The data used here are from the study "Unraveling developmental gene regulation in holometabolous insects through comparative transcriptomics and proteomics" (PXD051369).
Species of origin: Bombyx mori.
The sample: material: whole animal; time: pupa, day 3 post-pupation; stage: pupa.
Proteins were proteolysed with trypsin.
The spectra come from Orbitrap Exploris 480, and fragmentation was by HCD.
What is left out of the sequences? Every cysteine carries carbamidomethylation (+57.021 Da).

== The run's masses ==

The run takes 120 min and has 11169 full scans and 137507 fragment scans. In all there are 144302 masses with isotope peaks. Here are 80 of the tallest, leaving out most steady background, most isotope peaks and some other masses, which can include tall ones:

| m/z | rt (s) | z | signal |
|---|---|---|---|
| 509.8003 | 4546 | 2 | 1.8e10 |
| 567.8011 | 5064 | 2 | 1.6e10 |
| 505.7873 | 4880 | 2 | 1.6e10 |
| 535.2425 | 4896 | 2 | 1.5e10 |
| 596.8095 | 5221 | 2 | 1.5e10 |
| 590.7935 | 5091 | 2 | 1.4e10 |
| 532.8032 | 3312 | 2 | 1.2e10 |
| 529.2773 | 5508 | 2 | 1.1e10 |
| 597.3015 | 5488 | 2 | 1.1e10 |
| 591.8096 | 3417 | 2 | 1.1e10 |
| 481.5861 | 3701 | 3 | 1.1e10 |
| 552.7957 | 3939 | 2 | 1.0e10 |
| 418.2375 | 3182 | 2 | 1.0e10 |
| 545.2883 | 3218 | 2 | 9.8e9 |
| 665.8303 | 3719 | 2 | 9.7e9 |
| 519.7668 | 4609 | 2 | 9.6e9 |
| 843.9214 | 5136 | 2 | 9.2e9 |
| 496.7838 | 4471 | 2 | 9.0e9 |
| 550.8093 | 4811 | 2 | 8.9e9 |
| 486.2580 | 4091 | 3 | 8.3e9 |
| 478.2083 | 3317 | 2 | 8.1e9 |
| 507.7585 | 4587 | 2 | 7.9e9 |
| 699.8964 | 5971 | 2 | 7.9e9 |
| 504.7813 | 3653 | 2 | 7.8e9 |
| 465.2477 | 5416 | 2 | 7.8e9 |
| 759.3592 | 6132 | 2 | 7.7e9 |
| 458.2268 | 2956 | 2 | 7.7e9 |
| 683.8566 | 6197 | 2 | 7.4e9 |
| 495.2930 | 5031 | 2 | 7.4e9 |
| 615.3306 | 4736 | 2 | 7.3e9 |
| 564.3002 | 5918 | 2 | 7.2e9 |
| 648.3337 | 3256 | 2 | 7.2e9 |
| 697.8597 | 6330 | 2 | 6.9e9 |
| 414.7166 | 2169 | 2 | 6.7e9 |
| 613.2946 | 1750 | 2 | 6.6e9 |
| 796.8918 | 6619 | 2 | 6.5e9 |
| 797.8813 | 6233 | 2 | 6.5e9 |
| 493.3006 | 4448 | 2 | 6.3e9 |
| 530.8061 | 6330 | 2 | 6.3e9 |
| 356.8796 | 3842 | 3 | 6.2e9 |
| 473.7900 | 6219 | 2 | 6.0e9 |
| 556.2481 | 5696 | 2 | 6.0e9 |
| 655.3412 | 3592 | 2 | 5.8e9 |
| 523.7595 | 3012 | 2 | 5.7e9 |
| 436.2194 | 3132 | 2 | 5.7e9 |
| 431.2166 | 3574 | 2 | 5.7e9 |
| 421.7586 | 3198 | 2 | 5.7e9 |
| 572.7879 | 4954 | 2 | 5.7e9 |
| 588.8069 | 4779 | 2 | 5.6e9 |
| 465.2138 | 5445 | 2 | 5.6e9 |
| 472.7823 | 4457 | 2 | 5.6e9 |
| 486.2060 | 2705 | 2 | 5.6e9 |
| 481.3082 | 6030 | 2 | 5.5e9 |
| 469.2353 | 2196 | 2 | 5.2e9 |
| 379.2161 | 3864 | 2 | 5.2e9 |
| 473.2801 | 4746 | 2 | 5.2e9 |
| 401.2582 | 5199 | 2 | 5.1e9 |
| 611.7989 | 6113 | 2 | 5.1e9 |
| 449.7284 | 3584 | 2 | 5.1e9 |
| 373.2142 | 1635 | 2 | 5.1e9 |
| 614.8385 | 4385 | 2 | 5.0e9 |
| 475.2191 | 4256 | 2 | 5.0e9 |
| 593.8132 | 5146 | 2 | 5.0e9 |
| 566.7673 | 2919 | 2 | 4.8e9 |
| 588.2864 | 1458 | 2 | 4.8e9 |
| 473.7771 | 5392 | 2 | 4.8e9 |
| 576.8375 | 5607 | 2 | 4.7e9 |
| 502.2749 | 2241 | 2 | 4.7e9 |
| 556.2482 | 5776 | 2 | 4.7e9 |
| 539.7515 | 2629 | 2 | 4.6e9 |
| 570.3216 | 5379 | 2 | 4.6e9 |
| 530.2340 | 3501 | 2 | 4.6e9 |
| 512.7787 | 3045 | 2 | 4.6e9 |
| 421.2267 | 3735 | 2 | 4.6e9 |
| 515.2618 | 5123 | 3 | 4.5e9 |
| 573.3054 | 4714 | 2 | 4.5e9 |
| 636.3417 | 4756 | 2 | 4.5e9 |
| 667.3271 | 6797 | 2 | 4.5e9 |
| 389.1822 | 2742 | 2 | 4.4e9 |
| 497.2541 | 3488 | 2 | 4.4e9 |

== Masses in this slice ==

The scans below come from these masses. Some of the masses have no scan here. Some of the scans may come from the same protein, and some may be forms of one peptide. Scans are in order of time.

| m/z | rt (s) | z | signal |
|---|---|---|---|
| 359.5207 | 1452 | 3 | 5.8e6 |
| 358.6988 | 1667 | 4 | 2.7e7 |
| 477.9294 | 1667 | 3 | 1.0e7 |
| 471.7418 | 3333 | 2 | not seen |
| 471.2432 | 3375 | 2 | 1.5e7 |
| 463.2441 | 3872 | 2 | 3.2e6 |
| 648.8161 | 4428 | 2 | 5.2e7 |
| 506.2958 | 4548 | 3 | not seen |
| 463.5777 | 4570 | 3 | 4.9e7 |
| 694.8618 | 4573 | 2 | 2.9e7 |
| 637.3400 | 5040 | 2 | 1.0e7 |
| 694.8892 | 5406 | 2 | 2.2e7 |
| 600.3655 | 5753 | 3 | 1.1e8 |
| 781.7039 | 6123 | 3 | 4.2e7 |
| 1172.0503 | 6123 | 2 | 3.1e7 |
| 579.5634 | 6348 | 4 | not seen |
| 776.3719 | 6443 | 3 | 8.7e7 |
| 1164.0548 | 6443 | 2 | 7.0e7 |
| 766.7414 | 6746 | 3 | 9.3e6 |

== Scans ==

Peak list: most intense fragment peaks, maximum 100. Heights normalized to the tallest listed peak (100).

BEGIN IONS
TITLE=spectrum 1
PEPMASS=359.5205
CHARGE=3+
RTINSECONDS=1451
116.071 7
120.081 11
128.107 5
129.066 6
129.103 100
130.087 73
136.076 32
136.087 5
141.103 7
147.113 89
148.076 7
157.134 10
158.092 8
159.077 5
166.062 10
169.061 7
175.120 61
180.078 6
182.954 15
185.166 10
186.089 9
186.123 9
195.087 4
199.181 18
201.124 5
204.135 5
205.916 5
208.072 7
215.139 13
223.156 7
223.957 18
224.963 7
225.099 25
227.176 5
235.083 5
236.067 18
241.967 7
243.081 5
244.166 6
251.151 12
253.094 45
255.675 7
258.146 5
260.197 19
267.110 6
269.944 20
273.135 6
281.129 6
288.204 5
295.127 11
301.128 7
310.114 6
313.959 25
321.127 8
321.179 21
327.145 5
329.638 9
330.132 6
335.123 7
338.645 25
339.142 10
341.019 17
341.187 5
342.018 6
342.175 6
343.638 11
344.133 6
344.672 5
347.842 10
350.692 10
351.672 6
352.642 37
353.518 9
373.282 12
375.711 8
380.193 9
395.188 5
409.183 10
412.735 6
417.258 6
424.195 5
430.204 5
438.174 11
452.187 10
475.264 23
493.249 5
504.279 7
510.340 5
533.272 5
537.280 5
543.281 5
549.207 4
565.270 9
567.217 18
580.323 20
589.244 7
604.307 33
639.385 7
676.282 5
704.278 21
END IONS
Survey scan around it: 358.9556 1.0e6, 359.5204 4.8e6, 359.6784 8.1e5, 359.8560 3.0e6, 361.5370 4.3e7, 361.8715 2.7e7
Suggested sequence: DHGQEHLIK, very strong
Source protein: UDP-N-acetylglucosamine diphosphorylase (101746744, A0A089PRC4)
What each peak is:
ion	m/z
y1-H2O	129.103
y1-NH3	130.087
y1	147.113
a2	225.099
b2-H2O	235.083
b2	253.094
y4(2+)	255.675
y2	260.197
b3	310.114
y8(3+)	321.179
b6-H2O(2+)	343.638
b6(2+)	352.642
precursor-H2O(3+)	353.518
y3	373.282
y6-NH3(2+)	375.711
int EHL	380.193
b7(2+)	409.183
y7(2+)	412.735
b4	438.174
int HGQE	452.187
y4	510.340
b5-H2O	549.207
b5	567.217
y5	639.385
a6	676.282
b6	704.278

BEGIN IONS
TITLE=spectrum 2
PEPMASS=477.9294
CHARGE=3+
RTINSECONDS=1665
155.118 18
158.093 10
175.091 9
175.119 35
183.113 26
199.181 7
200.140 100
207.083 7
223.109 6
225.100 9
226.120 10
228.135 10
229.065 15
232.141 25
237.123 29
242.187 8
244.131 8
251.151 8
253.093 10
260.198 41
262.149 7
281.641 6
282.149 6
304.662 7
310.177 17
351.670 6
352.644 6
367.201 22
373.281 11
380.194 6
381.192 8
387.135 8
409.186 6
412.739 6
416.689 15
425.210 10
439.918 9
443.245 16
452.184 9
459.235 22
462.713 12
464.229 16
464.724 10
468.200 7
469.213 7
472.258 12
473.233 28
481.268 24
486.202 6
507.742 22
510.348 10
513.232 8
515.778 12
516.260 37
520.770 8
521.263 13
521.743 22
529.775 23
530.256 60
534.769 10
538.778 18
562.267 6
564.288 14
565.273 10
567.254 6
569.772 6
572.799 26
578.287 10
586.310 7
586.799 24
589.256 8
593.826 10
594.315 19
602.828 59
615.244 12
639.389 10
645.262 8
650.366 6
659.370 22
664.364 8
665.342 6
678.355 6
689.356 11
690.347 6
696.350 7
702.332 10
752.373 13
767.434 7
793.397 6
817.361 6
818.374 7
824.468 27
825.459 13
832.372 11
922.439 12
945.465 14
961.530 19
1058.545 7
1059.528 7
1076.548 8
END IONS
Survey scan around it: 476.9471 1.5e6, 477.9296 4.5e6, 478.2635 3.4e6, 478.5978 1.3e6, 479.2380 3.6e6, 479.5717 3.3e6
Compared with scan 1, the neutral mass is about 355.23 Da heavier. Recurring here: that scan's y2, y3, y4, y5 and y7(2+). Shifted by that mass, divided by the ion's charge: that scan's b3 to 665.342 (b6 here), b4 to 793.397 (b7 here), b5 to 922.439 (b8 here), b6(2+) to 530.256 (b9(2+) here), b7(2+) to 586.799 (b10(2+) here).
Suggested sequence: NLKDHGQEHLIK, very strong
Source protein: UDP-N-acetylglucosamine diphosphorylase (101746744, A0A089PRC4)
What each peak is:
ion	m/z
a2	200.140
int DH-CO	225.100
b2	228.135
y2-H2O	242.187
int KD	244.131
int HL	251.151
int DH	253.093
y2	260.198
b5(2+)	304.662
y3	373.281
int EHL	380.194
int KDH	381.192
y7(2+)	412.739
y11(3+)	439.918
precursor-NH3(3+)	472.258
y8(2+)	481.268
y4	510.348
b9-NH3(2+)	521.743
y9-H2O(2+)	529.775
b9(2+)	530.256
y9(2+)	538.778
b10-NH3(2+)	578.287
b10(2+)	586.799
y10-H2O(2+)	593.826
y10-NH3(2+)	594.315
y10(2+)	602.828
y5	639.389
y11-H2O(2+)	650.366
y11(2+)	659.370
b6	665.342
y6	767.434
b7	793.397
y7	824.468
b8	922.439
y8	961.530
y9-H2O	1058.545
y9-NH3	1059.528
y9	1076.548

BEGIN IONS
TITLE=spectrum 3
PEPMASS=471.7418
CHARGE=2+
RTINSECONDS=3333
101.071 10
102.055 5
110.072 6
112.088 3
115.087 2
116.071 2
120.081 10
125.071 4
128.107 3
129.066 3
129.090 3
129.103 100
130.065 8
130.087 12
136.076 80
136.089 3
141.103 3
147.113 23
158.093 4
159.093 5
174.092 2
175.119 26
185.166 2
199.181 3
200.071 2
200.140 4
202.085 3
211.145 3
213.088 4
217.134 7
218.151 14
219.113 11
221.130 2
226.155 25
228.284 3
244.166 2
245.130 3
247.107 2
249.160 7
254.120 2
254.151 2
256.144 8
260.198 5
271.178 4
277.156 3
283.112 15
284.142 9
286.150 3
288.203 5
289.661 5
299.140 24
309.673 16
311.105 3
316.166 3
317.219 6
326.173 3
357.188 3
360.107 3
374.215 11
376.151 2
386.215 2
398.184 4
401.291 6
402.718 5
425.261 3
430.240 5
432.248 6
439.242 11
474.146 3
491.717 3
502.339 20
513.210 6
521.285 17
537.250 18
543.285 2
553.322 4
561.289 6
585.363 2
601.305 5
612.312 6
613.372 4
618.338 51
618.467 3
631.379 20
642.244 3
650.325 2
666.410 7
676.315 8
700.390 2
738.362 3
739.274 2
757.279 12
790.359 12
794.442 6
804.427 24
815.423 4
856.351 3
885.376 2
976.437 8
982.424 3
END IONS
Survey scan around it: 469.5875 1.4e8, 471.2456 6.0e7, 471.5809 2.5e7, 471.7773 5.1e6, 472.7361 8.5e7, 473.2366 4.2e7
Suggested sequence: M[+15.9949]YETLLR isolated at M+1, strong
Source protein: UDP-N-acetylglucosamine diphosphorylase (101746744, A0A089PRC4)
What each peak is:
ion	m/z
immonium E	102.055
immonium R-NH3	112.088
immonium Y	136.076
y1-NH3	158.093
y1	175.119
b2-CH4SO	247.107
y2-NH3	271.178
a2	283.112
y2	288.203
b2	311.105
b3-CH4SO	376.151
y3	401.291
precursor-CH4SO(2+)	439.242
y4	502.339
y5-H2O	613.372
y5	631.379
y6	794.442

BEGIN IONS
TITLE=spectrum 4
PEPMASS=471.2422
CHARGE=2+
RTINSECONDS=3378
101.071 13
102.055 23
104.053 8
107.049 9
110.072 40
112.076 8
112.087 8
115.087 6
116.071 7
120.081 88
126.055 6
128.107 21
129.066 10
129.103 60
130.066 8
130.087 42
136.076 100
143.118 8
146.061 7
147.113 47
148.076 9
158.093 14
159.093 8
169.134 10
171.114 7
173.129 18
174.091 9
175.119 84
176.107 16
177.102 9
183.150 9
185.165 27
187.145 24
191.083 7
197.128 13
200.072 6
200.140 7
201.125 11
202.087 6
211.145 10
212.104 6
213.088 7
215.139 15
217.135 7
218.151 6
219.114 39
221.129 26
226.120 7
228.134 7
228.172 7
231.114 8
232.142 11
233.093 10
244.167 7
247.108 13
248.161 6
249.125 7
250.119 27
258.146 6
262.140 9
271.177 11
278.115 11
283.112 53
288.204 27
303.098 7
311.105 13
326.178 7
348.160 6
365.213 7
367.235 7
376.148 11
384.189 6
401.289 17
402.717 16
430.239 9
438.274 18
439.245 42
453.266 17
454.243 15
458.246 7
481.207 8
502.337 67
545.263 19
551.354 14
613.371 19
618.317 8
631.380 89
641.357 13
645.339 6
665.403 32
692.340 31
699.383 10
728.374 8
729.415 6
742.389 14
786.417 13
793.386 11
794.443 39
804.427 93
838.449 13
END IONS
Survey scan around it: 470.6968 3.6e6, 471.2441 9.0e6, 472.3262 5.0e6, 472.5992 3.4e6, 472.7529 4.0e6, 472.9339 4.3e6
Suggested sequence: M[+15.9949]YETLLR, very strong
Source protein: UDP-N-acetylglucosamine diphosphorylase (101746744, A0A089PRC4)
What each peak is:
ion	m/z
immonium E	102.055
immonium M	104.053
immonium R-NH3	112.087
immonium Y	136.076
y1-NH3	158.093
y1	175.119
b2-CH4SO	247.108
y2-NH3	271.177
a2	283.112
y2	288.204
b2	311.105
y3	401.289
precursor-CH4SO(2+)	439.245
y4	502.337
y5-H2O	613.371
y5	631.380
y6	794.443

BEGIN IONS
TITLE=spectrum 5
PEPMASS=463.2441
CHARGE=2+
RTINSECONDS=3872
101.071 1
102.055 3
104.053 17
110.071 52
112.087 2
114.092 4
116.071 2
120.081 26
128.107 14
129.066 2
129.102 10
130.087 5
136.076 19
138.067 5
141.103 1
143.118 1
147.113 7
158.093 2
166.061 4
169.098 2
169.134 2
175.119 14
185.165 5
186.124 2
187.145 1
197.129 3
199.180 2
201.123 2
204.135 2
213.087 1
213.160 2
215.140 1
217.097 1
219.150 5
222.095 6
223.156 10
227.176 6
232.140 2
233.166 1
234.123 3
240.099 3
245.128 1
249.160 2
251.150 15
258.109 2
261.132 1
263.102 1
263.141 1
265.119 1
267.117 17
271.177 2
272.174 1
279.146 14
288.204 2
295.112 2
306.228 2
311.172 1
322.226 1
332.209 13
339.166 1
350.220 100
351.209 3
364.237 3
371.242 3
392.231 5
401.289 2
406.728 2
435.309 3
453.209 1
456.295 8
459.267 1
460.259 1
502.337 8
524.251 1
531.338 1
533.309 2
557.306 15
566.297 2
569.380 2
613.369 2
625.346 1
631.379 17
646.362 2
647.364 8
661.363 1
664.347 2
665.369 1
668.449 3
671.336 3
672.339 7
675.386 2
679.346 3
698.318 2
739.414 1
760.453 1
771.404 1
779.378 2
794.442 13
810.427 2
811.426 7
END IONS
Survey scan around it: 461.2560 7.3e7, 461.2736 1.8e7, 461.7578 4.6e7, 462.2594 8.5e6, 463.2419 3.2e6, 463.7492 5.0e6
Against scan 4, this peptide measures about 16.00 Da lighter. The peaks in common include scan 4's y1, y2, y3, y4, y5 and y6. Moved by the same mass: scan 4's b2 to 295.112.
Suggested sequence: MYETLLR, very strong
Source protein: UDP-N-acetylglucosamine diphosphorylase (101746744, A0A089PRC4)
What each peak is:
ion	m/z
immonium E	102.055
immonium M	104.053
immonium R-NH3	112.087
immonium Y	136.076
y1-NH3	158.093
y1	175.119
a2	267.117
y2-NH3	271.177
y2	288.204
b2	295.112
y3	401.289
y4	502.337
y5-H2O	613.369
y5	631.379
y6	794.442

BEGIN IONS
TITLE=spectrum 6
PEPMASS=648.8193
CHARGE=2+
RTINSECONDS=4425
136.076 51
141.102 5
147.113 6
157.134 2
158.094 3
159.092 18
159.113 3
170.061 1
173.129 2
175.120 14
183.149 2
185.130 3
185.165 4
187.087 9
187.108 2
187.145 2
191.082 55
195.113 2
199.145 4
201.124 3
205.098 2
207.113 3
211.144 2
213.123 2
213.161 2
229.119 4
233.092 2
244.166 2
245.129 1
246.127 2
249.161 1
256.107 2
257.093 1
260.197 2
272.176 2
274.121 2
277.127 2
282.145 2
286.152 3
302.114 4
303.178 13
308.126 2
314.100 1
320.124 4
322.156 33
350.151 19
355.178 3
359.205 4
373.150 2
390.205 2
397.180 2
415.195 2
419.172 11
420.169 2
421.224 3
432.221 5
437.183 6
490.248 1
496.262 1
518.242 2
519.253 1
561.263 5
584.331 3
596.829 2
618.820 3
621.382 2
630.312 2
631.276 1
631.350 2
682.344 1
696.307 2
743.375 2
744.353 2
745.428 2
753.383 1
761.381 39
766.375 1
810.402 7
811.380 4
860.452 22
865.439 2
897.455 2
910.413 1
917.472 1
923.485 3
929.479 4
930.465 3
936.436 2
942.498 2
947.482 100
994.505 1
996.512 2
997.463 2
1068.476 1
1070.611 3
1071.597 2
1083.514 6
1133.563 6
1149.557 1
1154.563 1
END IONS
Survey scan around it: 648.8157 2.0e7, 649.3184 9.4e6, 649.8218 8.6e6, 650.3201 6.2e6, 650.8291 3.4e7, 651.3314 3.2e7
Suggested sequence: YWSVLSEEQR, strong
Source protein: UDP-N-acetylglucosamine diphosphorylase (101746744, A0A089PRC4)
What each peak is:
ion	m/z
immonium Y	136.076
y1-NH3	158.094
immonium W	159.092
int SV-CO	159.113
int LS-CO	173.129
y1	175.120
int VL-CO	185.165
int SV	187.108
int LS	201.124
int VL	213.161
int WS-CO	246.127
int WS-H2O	256.107
int WS	274.121
y2-NH3	286.152
y2	303.178
a2	322.156
b2	350.151
y3-NH3	415.195
b3-H2O	419.172
y3	432.221
b3	437.183
b4-H2O	518.242
y4	561.263
y5-NH3	631.276
y6-H2O	743.375
y6-NH3	744.353
y6	761.381
y7	860.452
y8-H2O	929.479
y8	947.482
y9	1133.563

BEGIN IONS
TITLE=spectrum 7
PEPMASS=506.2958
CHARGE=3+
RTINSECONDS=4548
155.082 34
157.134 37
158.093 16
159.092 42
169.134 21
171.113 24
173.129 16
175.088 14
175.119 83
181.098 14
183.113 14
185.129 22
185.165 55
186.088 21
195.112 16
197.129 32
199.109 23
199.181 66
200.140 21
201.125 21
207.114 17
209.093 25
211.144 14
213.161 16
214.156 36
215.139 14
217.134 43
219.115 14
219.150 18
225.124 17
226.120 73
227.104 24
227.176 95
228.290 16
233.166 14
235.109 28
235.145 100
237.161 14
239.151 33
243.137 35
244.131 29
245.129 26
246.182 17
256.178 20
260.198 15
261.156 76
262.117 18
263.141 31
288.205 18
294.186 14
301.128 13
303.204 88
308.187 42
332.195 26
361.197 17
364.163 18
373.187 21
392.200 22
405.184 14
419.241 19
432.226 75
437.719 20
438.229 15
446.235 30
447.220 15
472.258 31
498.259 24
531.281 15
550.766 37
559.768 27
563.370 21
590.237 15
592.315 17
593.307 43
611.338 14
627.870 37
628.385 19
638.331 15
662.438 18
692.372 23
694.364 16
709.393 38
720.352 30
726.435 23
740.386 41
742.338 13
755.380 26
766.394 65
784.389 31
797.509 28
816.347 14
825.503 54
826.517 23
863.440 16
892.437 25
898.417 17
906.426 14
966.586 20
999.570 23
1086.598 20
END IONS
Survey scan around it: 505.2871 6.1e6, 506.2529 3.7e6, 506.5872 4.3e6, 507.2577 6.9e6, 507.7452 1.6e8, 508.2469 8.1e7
Suggested sequence: VYVRPPIVFNANK, very strong
Source protein: Antitrypsin (P22922)
What each peak is:
ion	m/z
a2	235.145
y2-NH3	244.131
b2-H2O	245.129
y2	261.156
b2	263.141
b5(2+)	308.187
y3	332.195
int YVR	419.241
int VFNA	432.226
y4	446.235
y5	593.307
y11(2+)	627.870
y6	692.372
y12(2+)	709.393
a7	797.509
b7	825.503
y9	999.570

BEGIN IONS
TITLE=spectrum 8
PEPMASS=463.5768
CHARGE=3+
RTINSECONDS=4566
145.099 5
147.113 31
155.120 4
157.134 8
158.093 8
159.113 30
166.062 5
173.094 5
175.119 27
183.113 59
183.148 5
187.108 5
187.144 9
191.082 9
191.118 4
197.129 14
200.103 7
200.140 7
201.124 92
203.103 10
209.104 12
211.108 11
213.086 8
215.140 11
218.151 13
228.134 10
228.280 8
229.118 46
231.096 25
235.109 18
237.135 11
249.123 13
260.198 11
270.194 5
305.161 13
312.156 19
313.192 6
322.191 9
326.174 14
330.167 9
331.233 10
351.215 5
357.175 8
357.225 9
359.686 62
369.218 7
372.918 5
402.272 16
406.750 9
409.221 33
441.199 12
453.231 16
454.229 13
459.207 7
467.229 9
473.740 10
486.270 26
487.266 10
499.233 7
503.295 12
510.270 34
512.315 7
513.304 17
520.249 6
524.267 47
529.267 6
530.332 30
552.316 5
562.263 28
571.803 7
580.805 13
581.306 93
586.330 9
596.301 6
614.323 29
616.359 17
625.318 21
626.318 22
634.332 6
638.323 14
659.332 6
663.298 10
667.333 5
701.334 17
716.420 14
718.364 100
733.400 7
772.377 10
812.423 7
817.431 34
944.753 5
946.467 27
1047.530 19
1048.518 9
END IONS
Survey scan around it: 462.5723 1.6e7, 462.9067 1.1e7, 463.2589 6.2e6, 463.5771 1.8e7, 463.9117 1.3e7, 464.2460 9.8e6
Suggested sequence: LDLTEVHATFSR, very strong
Source protein: UDP-N-acetylglucosamine diphosphorylase (101746744, A0A089PRC4)
What each peak is:
ion	m/z
int AT-CO	145.099
y1-NH3	158.093
int AT	173.094
y1	175.119
int LT-CO	187.144
int LT-H2O	197.129
a2	201.124
int TE-CO	203.103
int HA	209.104
b2-H2O	211.108
int TE-H2O	213.086
int LT	215.140
b2	229.118
int TE	231.096
int FS	235.109
int VH	237.135
int TF	249.123
int DLT-H2O	312.156
int DLT	330.167
y6(2+)	359.686
y3	409.221
int DLTE	459.207
int TEVH	467.229
y8(2+)	473.740
y4	510.270
y9(2+)	524.267
y10-H2O(2+)	571.803
y10(2+)	580.805
y5	581.306
y11(2+)	638.323
y6-NH3	701.334
y6	718.364
y7	817.431
y8	946.467
y9	1047.530
Another precursor seems to contribute: RISEQFTAMFR (3+, m/z 462.57): b2 270.194, y2 322.191, b3 357.225, y3 453.231, b4 486.270, b5 614.323

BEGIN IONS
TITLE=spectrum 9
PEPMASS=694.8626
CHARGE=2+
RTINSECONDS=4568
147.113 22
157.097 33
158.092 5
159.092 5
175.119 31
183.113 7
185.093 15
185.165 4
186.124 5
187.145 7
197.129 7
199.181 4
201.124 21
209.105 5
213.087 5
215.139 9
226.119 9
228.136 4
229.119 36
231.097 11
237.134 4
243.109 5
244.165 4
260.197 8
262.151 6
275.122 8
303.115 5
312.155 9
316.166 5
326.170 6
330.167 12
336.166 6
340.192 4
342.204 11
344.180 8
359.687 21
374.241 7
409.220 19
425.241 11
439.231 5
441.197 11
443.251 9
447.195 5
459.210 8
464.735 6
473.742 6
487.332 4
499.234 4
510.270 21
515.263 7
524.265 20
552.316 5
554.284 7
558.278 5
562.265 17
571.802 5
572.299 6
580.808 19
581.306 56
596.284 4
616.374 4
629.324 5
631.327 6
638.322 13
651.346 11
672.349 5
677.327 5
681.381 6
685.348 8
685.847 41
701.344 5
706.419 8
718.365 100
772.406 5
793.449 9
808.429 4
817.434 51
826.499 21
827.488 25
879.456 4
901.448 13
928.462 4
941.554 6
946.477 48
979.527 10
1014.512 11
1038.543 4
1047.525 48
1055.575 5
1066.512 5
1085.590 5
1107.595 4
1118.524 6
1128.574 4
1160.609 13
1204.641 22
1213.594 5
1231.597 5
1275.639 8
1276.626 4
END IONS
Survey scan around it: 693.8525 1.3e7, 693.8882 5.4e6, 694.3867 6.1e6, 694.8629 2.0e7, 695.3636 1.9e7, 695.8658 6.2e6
The same neutral mass as scan 8, in a different charge state and at about the same time. Shared peaks include scan 8's y6(2+), y7, y8, y8(2+), y9, y9(2+), y10(2+) and y11(2+).
Suggested sequence: LDLTEVHATFSR, very strong
Source protein: UDP-N-acetylglucosamine diphosphorylase (101746744, A0A089PRC4)
What each peak is:
ion	m/z
y1-NH3	158.092
y1	175.119
int LT-CO	187.145
int LT-H2O	197.129
a2	201.124
int HA	209.105
int TE-H2O	213.087
int LT	215.139
b2	229.119
int TE	231.097
int VH	237.134
y2	262.151
int DLT-H2O	312.155
int LTE-H2O	326.170
int DLT	330.167
b3	342.204
int LTE	344.180
y6(2+)	359.687
y3	409.220
b4-H2O	425.241
b4	443.251
int DLTE	459.210
y8-H2O(2+)	464.735
y8(2+)	473.742
y4	510.270
y9-H2O(2+)	515.263
y9(2+)	524.265
b5-H2O	554.284
y10-H2O(2+)	571.802
b5	572.299
y10(2+)	580.808
y5	581.306
y11(2+)	638.322
y6-NH3	701.344
y6	718.365
b7	808.429
y7	817.434
b8	879.456
y8-H2O	928.462
y8	946.477
y9	1047.525
y10	1160.609
y11	1275.639

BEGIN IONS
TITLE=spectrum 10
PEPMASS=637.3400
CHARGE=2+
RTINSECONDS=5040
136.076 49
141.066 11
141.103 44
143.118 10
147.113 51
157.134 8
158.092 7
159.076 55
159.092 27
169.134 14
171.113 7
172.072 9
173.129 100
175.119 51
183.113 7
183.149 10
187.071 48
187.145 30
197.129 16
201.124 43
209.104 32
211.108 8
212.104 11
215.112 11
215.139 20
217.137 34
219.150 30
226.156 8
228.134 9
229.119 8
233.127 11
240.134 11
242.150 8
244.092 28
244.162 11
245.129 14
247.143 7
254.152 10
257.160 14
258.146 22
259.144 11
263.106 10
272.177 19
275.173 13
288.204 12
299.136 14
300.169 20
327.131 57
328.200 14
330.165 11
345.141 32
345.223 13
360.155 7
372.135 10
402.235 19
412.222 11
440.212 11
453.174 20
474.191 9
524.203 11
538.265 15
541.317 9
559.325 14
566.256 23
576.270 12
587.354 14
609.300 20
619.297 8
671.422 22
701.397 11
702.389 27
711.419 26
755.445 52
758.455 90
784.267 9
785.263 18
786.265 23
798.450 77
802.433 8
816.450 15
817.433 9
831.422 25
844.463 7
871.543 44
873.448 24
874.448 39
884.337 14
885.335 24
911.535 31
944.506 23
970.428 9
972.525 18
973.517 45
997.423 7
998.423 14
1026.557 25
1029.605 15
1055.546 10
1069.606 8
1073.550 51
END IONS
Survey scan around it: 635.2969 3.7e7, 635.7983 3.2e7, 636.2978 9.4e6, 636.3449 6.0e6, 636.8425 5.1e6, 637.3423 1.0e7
Suggested sequence: TVELEDLEGIR, strong
Source protein: Torso-like protein (A0A8R2QYB1)
What each peak is:
ion	m/z
y1-NH3	158.092
a2	173.129
y1	175.119
b2-H2O	183.113
b2	201.124
y2	288.204
y3-NH3	328.200
b3	330.165
y3	345.223
y5	587.354
y7	831.422
y8	944.506
y9-H2O	1055.546
y9	1073.550

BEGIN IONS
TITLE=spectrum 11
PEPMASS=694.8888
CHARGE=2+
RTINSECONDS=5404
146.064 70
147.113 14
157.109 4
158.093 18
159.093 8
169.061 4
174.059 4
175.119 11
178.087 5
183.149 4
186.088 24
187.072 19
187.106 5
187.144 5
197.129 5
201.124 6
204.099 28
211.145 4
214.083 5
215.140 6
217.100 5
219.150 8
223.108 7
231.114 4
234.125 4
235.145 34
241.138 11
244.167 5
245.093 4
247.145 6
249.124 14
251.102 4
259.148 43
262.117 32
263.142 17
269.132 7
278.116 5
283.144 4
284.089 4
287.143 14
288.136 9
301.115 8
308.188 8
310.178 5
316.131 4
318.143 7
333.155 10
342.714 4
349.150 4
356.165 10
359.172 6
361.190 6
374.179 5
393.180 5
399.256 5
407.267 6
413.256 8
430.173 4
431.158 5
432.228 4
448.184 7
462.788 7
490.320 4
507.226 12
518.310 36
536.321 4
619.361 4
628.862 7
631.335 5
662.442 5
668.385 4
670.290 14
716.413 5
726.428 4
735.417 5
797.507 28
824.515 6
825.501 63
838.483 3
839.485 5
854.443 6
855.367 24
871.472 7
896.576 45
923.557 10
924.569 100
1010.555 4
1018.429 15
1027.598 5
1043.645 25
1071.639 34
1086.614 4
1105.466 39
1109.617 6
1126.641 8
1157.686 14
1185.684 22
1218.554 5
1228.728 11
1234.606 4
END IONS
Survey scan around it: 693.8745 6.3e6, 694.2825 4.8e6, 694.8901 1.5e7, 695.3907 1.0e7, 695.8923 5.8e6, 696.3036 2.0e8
Relative to scan 7, this peptide measures about 128.10 Da lighter. Shared peaks include scan 7's b2 and b7. Shifted by that mass: that scan's y3 to 204.099 (y2 here), y9 to 871.472 (y8 here).
Suggested sequence: VYVRPPIVFNAN, very strong
Source protein: Antitrypsin (P22922)
What each peak is:
ion	m/z
y2-H2O	186.088
y2-NH3	187.072
y2	204.099
a2	235.145
b2	263.142
y3-NH3	301.115
y3	318.143
int FNA	333.155
int VFN	361.190
int PPIV	407.267
b7(2+)	413.256
int VFNA	432.228
y4-NH3	448.184
b8(2+)	462.788
b4	518.310
b9(2+)	536.321
b11(2+)	628.862
a7	797.507
b7	825.501
y8-NH3	854.443
y8	871.472
a8	896.576
b8	924.569
y9-NH3	1010.555
a9	1043.645
b9	1071.639
y10-NH3	1109.617
y10	1126.641
a10	1157.686
b10	1185.684

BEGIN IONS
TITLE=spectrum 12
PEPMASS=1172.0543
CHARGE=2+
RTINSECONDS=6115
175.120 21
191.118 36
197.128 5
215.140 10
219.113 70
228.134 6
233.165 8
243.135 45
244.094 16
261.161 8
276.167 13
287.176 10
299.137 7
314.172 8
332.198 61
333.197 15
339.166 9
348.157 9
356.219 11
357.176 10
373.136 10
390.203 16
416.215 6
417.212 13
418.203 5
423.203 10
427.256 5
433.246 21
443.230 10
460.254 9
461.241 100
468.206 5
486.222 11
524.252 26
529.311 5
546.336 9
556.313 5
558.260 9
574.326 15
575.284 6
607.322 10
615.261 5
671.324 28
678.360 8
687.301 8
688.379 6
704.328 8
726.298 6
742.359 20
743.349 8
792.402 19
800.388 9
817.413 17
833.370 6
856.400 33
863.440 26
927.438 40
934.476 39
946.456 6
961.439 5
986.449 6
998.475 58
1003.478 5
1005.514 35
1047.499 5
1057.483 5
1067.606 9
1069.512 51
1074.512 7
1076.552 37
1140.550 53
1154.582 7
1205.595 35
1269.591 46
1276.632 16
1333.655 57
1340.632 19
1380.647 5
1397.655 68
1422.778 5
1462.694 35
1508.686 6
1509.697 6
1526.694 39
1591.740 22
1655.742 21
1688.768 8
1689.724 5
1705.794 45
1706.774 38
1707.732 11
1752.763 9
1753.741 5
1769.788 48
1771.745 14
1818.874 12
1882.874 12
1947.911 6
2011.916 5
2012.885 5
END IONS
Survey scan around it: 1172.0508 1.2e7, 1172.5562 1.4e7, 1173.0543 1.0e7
Suggested sequence: AFIEINEEGAEAAAANAFTM[+15.9949]TR, very strong
Source protein: Antitrypsin (P22922)
What each peak is:
ion	m/z
y1	175.120
a2	191.118
int IE-CO	215.140
b2	219.113
int IN	228.134
int FI-CO	233.165
int IE	243.135
int NE	244.094
int FI	261.161
y2	276.167
b3	332.198
int EIN-H2O	339.166
int IEI	356.219
int EIN	357.176
int NEE	373.136
int FIE	390.203
y3	423.203
a4	433.246
b4-H2O	443.230
y4-CH4SO	460.254
b4	461.241
int EINE	486.222
y4	524.252
b5-H2O	556.313
b5	574.326
y5-CH4SO	607.322
y5	671.324
y6-CH4SO	678.360
y6	742.359
y7-CH4SO	792.402
b7-NH3	800.388
b7	817.413
y7	856.400
y8-CH4SO	863.440
y8	927.438
y9-CH4SO	934.476
b8	946.456
b9-NH3	986.449
y9	998.475
b9	1003.478
y10-CH4SO	1005.514
b10-NH3	1057.483
y10	1069.512
b10	1074.512
y11-CH4SO	1076.552
y11	1140.550
y12-CH4SO	1205.595
y12	1269.591
y13-CH4SO	1276.632
y14-CH4SO	1333.655
y13	1340.632
y14	1397.655
y15-CH4SO	1462.694
y15-H2O	1508.686
y15-H2O isotope	1509.697
y15	1526.694
y16-CH4SO	1591.740
y16	1655.742
y17-CH4SO	1705.794
y17-NH3	1752.763
y17	1769.788
y18-CH4SO	1818.874
y18	1882.874
y19-CH4SO	1947.911
y19	2011.916

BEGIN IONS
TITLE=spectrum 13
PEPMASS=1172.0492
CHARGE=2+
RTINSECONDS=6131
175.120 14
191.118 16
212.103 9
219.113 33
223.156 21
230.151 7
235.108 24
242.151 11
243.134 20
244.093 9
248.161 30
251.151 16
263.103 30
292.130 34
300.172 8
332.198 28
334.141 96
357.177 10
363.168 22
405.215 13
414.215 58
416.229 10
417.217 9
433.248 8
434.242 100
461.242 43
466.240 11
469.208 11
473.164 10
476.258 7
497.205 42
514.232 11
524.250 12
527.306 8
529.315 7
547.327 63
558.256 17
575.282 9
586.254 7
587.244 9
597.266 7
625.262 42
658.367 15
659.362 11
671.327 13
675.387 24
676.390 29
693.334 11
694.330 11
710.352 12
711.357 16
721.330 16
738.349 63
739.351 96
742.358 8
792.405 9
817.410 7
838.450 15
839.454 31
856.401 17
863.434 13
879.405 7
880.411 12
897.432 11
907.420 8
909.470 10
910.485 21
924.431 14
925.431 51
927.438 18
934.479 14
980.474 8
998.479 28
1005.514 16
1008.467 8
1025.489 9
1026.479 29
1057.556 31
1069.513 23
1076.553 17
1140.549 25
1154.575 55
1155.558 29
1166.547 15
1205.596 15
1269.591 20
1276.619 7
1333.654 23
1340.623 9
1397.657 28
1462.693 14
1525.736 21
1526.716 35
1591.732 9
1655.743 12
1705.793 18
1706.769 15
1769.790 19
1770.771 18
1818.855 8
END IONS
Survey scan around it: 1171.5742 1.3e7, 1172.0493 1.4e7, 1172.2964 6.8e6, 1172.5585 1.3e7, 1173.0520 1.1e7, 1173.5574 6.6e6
The same precursor as scan 12 and at about the same time. Shared peaks include that scan's y9, y10, y11, y12, y13, y14, y16 and y17.
Suggested sequence: AFIEINEEGAEAAAANAFTM[+15.9949]TR, very strong
Source protein: Antitrypsin (P22922)
What each peak is:
ion	m/z
y1	175.120
a2	191.118
b2	219.113
b3	332.198
a4	433.248
b4	461.242
y4	524.250
y5	671.327
y6	742.358
y7-CH4SO	792.405
b7	817.410
y7	856.401
y8-CH4SO	863.434
y8	927.438
y9-CH4SO	934.479
y9-H2O	980.474
y9	998.479
y10-CH4SO	1005.514
y10	1069.513
y11-CH4SO	1076.553
y11	1140.549
y12-CH4SO	1205.596
y12	1269.591
y14-CH4SO	1333.654
y13	1340.623
y14	1397.657
y15-CH4SO	1462.693
y16-CH4SO	1591.732
y16	1655.743
y17-CH4SO	1705.793
y17	1769.790

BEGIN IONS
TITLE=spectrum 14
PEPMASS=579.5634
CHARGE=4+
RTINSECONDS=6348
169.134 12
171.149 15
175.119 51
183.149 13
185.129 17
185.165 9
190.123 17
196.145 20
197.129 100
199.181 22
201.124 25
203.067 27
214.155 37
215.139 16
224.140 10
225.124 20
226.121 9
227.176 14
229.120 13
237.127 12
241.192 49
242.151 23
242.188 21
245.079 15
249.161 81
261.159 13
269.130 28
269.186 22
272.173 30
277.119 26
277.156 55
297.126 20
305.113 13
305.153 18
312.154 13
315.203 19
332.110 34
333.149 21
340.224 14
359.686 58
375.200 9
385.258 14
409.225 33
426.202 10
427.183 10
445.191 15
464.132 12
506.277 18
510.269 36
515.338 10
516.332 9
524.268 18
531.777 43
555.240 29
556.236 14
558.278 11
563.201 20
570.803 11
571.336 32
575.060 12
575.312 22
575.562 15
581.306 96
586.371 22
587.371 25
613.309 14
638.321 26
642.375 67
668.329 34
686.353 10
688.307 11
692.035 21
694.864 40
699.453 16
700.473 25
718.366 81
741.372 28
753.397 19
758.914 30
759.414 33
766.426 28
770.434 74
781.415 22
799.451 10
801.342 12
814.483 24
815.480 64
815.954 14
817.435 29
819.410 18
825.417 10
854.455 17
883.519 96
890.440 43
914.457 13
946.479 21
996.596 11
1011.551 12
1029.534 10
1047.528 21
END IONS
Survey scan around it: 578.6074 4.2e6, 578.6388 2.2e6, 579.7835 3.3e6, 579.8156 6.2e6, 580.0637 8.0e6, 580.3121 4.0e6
Against scan 9, this peptide measures about 926.51 Da heavier. Recurring here: scan 9's y5, y6, y6(2+), y7, y8, y9, y9(2+) and y11(2+).
Suggested sequence: QLSDEILKLDLTEVHATFSR, very strong
Source protein: UDP-N-acetylglucosamine diphosphorylase (101746744, A0A089PRC4)
What each peak is:
ion	m/z
y1	175.119
a2	214.155
b2-H2O	224.140
b2-NH3	225.124
b2	242.151
b3-NH3	312.154
int SDE	332.110
y6(2+)	359.686
y3	409.225
b4-H2O	426.202
b4-NH3	427.183
y13(3+)	506.277
y4	510.269
y9(2+)	524.268
b5-H2O	555.240
precursor-H2O(4+)	575.060
precursor-NH3(4+)	575.312
precursor-NH3(4+) isotope	575.562
y5	581.306
y11(2+)	638.321
b6-H2O	668.329
y12-NH3(2+)	686.353
y18(3+)	692.035
y12(2+)	694.864
y6	718.366
y13(2+)	758.914
y13(2+) isotope	759.414
b7-H2O	781.415
y7	817.435
y8	946.479
y9	1047.528

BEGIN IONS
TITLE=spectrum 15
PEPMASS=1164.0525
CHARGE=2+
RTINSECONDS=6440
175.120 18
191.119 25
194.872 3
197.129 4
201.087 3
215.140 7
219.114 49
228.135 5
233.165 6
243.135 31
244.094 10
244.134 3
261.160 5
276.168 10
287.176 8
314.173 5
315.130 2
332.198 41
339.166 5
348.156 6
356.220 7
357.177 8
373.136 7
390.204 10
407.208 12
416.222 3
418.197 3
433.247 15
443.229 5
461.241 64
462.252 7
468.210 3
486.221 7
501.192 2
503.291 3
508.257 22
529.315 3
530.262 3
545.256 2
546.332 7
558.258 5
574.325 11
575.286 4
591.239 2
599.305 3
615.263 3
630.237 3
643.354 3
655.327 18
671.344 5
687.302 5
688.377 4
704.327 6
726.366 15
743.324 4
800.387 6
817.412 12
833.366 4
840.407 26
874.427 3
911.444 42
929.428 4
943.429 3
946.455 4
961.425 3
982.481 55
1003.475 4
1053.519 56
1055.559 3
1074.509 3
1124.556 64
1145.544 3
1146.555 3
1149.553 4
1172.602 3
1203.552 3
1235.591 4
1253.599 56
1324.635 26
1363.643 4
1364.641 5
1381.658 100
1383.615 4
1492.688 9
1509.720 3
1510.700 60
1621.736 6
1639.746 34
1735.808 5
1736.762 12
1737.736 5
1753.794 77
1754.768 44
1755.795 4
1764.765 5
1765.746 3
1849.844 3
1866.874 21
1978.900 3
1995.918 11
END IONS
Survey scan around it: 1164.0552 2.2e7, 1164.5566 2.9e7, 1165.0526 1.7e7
Against scan 13, this peptide measures about 15.99 Da lighter. The peaks in common include scan 13's b2, b3, b4, b7 and y1. Shifted by that mass: scan 13's y4 to 508.257, y5 to 655.327, y6 to 726.366, y7 to 840.407, y8 to 911.444.
Suggested sequence: AFIEINEEGAEAAAANAFTMTR, very strong
Source protein: Antitrypsin (P22922)
What each peak is:
ion	m/z
y1	175.120
a2	191.119
int AE	201.087
int IE-CO	215.140
b2	219.114
int IN	228.135
int FI-CO	233.165
int IE	243.135
int NE	244.094
int FI	261.160
y2	276.168
b3	332.198
int EIN-H2O	339.166
int IEI	356.220
int EIN	357.177
int NEE	373.136
int FIE	390.204
y3	407.208
a4	433.247
b4-H2O	443.229
b4	461.241
int EINE	486.221
int FIEI	503.291
y4	508.257
a5	546.332
b5	574.325
y5	655.327
b6-NH3	671.344
y6	726.366
b7-NH3	800.387
b7	817.412
y7	840.407
y8	911.444
b8-NH3	929.428
b8	946.455
y9	982.481
b9	1003.475
y10	1053.519
b10	1074.509
y11	1124.556
b11	1203.552
y12-H2O	1235.591
y12	1253.599
y13	1324.635
y14-H2O	1363.643
y14-NH3	1364.641
y14	1381.658
y15-H2O	1492.688
y15	1510.700
y16-H2O	1621.736
y16	1639.746
y17-NH3	1736.762
y17	1753.794
y18-NH3	1849.844
y18	1866.874
y19-NH3	1978.900
y19	1995.918

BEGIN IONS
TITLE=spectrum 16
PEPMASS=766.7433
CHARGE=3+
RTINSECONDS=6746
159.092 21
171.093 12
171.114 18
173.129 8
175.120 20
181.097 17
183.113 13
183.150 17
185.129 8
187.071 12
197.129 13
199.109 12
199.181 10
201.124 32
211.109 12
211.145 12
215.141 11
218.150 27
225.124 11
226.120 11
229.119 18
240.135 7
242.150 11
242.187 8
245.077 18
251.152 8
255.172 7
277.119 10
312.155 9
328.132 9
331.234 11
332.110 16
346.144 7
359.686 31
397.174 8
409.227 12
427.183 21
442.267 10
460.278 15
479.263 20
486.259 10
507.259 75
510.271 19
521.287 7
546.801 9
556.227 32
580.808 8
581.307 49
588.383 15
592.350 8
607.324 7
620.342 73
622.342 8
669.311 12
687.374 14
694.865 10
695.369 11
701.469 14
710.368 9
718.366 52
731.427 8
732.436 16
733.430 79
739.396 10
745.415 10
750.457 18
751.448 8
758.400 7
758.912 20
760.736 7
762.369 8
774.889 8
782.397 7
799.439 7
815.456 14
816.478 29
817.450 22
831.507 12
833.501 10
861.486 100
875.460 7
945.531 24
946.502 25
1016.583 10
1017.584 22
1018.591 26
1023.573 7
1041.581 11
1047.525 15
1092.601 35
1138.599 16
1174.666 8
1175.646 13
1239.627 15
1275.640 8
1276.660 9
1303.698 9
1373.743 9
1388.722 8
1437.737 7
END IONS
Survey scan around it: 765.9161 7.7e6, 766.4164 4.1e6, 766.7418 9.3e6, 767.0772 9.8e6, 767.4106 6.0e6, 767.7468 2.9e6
Relative to scan 14, the neutral mass is about 17.02 Da lighter. Shared peaks include that scan's y1, y4, y5, y6, y6(2+), y9, y12(2+) and y13(2+).
Suggested sequence: [-17.0265]-QLSDEILKLDLTEVHATFSR, strong
Source protein: UDP-N-acetylglucosamine diphosphorylase (101746744, A0A089PRC4)
What each peak is:
ion	m/z
y1	175.120
a2	197.129
b2	225.124
b3	312.155
int SDE	332.110
y6(2+)	359.686
b4	427.183
y4	510.271
b5	556.227
y10(2+)	580.808
y5	581.307
b6	669.311
y12(2+)	694.865
y12(2+) isotope	695.369
y6	718.366
y13(2+)	758.912
precursor-H2O(3+)	760.736
b7	782.397
y14(2+)	815.456
b9	1023.573
y9	1047.525
b10	1138.599
y11	1275.640
y12	1388.722

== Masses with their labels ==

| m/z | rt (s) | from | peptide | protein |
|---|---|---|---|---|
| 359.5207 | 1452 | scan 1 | DHGQEHLIK | UDP-N-acetylglucosamine diphosphorylase (A0A089PRC4) |
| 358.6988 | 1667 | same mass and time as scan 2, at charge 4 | NLKDHGQEHLIK | UDP-N-acetylglucosamine diphosphorylase (A0A089PRC4) |
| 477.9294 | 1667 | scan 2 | NLKDHGQEHLIK | UDP-N-acetylglucosamine diphosphorylase (A0A089PRC4) |
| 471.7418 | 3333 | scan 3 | M[+15.9949]YETLLR isolated at M+1 | UDP-N-acetylglucosamine diphosphorylase (A0A089PRC4) |
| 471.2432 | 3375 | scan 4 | M[+15.9949]YETLLR | UDP-N-acetylglucosamine diphosphorylase (A0A089PRC4) |
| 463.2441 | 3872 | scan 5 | MYETLLR | UDP-N-acetylglucosamine diphosphorylase (A0A089PRC4) |
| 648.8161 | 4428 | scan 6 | YWSVLSEEQR | UDP-N-acetylglucosamine diphosphorylase (A0A089PRC4) |
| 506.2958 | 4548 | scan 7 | VYVRPPIVFNANK | Antitrypsin (P22922) |
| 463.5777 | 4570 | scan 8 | LDLTEVHATFSR | UDP-N-acetylglucosamine diphosphorylase (A0A089PRC4) |
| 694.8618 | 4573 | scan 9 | LDLTEVHATFSR | UDP-N-acetylglucosamine diphosphorylase (A0A089PRC4) |
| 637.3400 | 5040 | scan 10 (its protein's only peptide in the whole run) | TVELEDLEGIR | Torso-like protein (A0A8R2QYB1) (rests on one peptide) |
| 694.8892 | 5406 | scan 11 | VYVRPPIVFNAN | Antitrypsin (P22922) |
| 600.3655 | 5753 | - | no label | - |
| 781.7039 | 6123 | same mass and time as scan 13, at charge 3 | AFIEINEEGAEAAAANAFTM[+15.9949]TR | Antitrypsin (P22922) |
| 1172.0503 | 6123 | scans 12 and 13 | AFIEINEEGAEAAAANAFTM[+15.9949]TR | Antitrypsin (P22922) |
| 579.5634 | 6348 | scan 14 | QLSDEILKLDLTEVHATFSR | UDP-N-acetylglucosamine diphosphorylase (A0A089PRC4) |
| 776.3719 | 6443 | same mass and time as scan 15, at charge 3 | AFIEINEEGAEAAAANAFTMTR | Antitrypsin (P22922) |
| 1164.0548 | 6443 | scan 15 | AFIEINEEGAEAAAANAFTMTR | Antitrypsin (P22922) |
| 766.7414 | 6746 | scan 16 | [-17.0265]-QLSDEILKLDLTEVHATFSR | UDP-N-acetylglucosamine diphosphorylase (A0A089PRC4) |

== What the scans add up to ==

- Scans 1, 2, 3, 4, 5, 6, 8, 9, 14 and 16: 6 peptides of UDP-N-acetylglucosamine diphosphorylase (101746744, A0A089PRC4). These scans cover residues 1-29 and 31-50 of its 486 residues.
- Scans 7, 11, 12, 13 and 15: 3 peptides of Antitrypsin (P22922). These scans cover residues 335-356 and 360-372 of its 392 residues.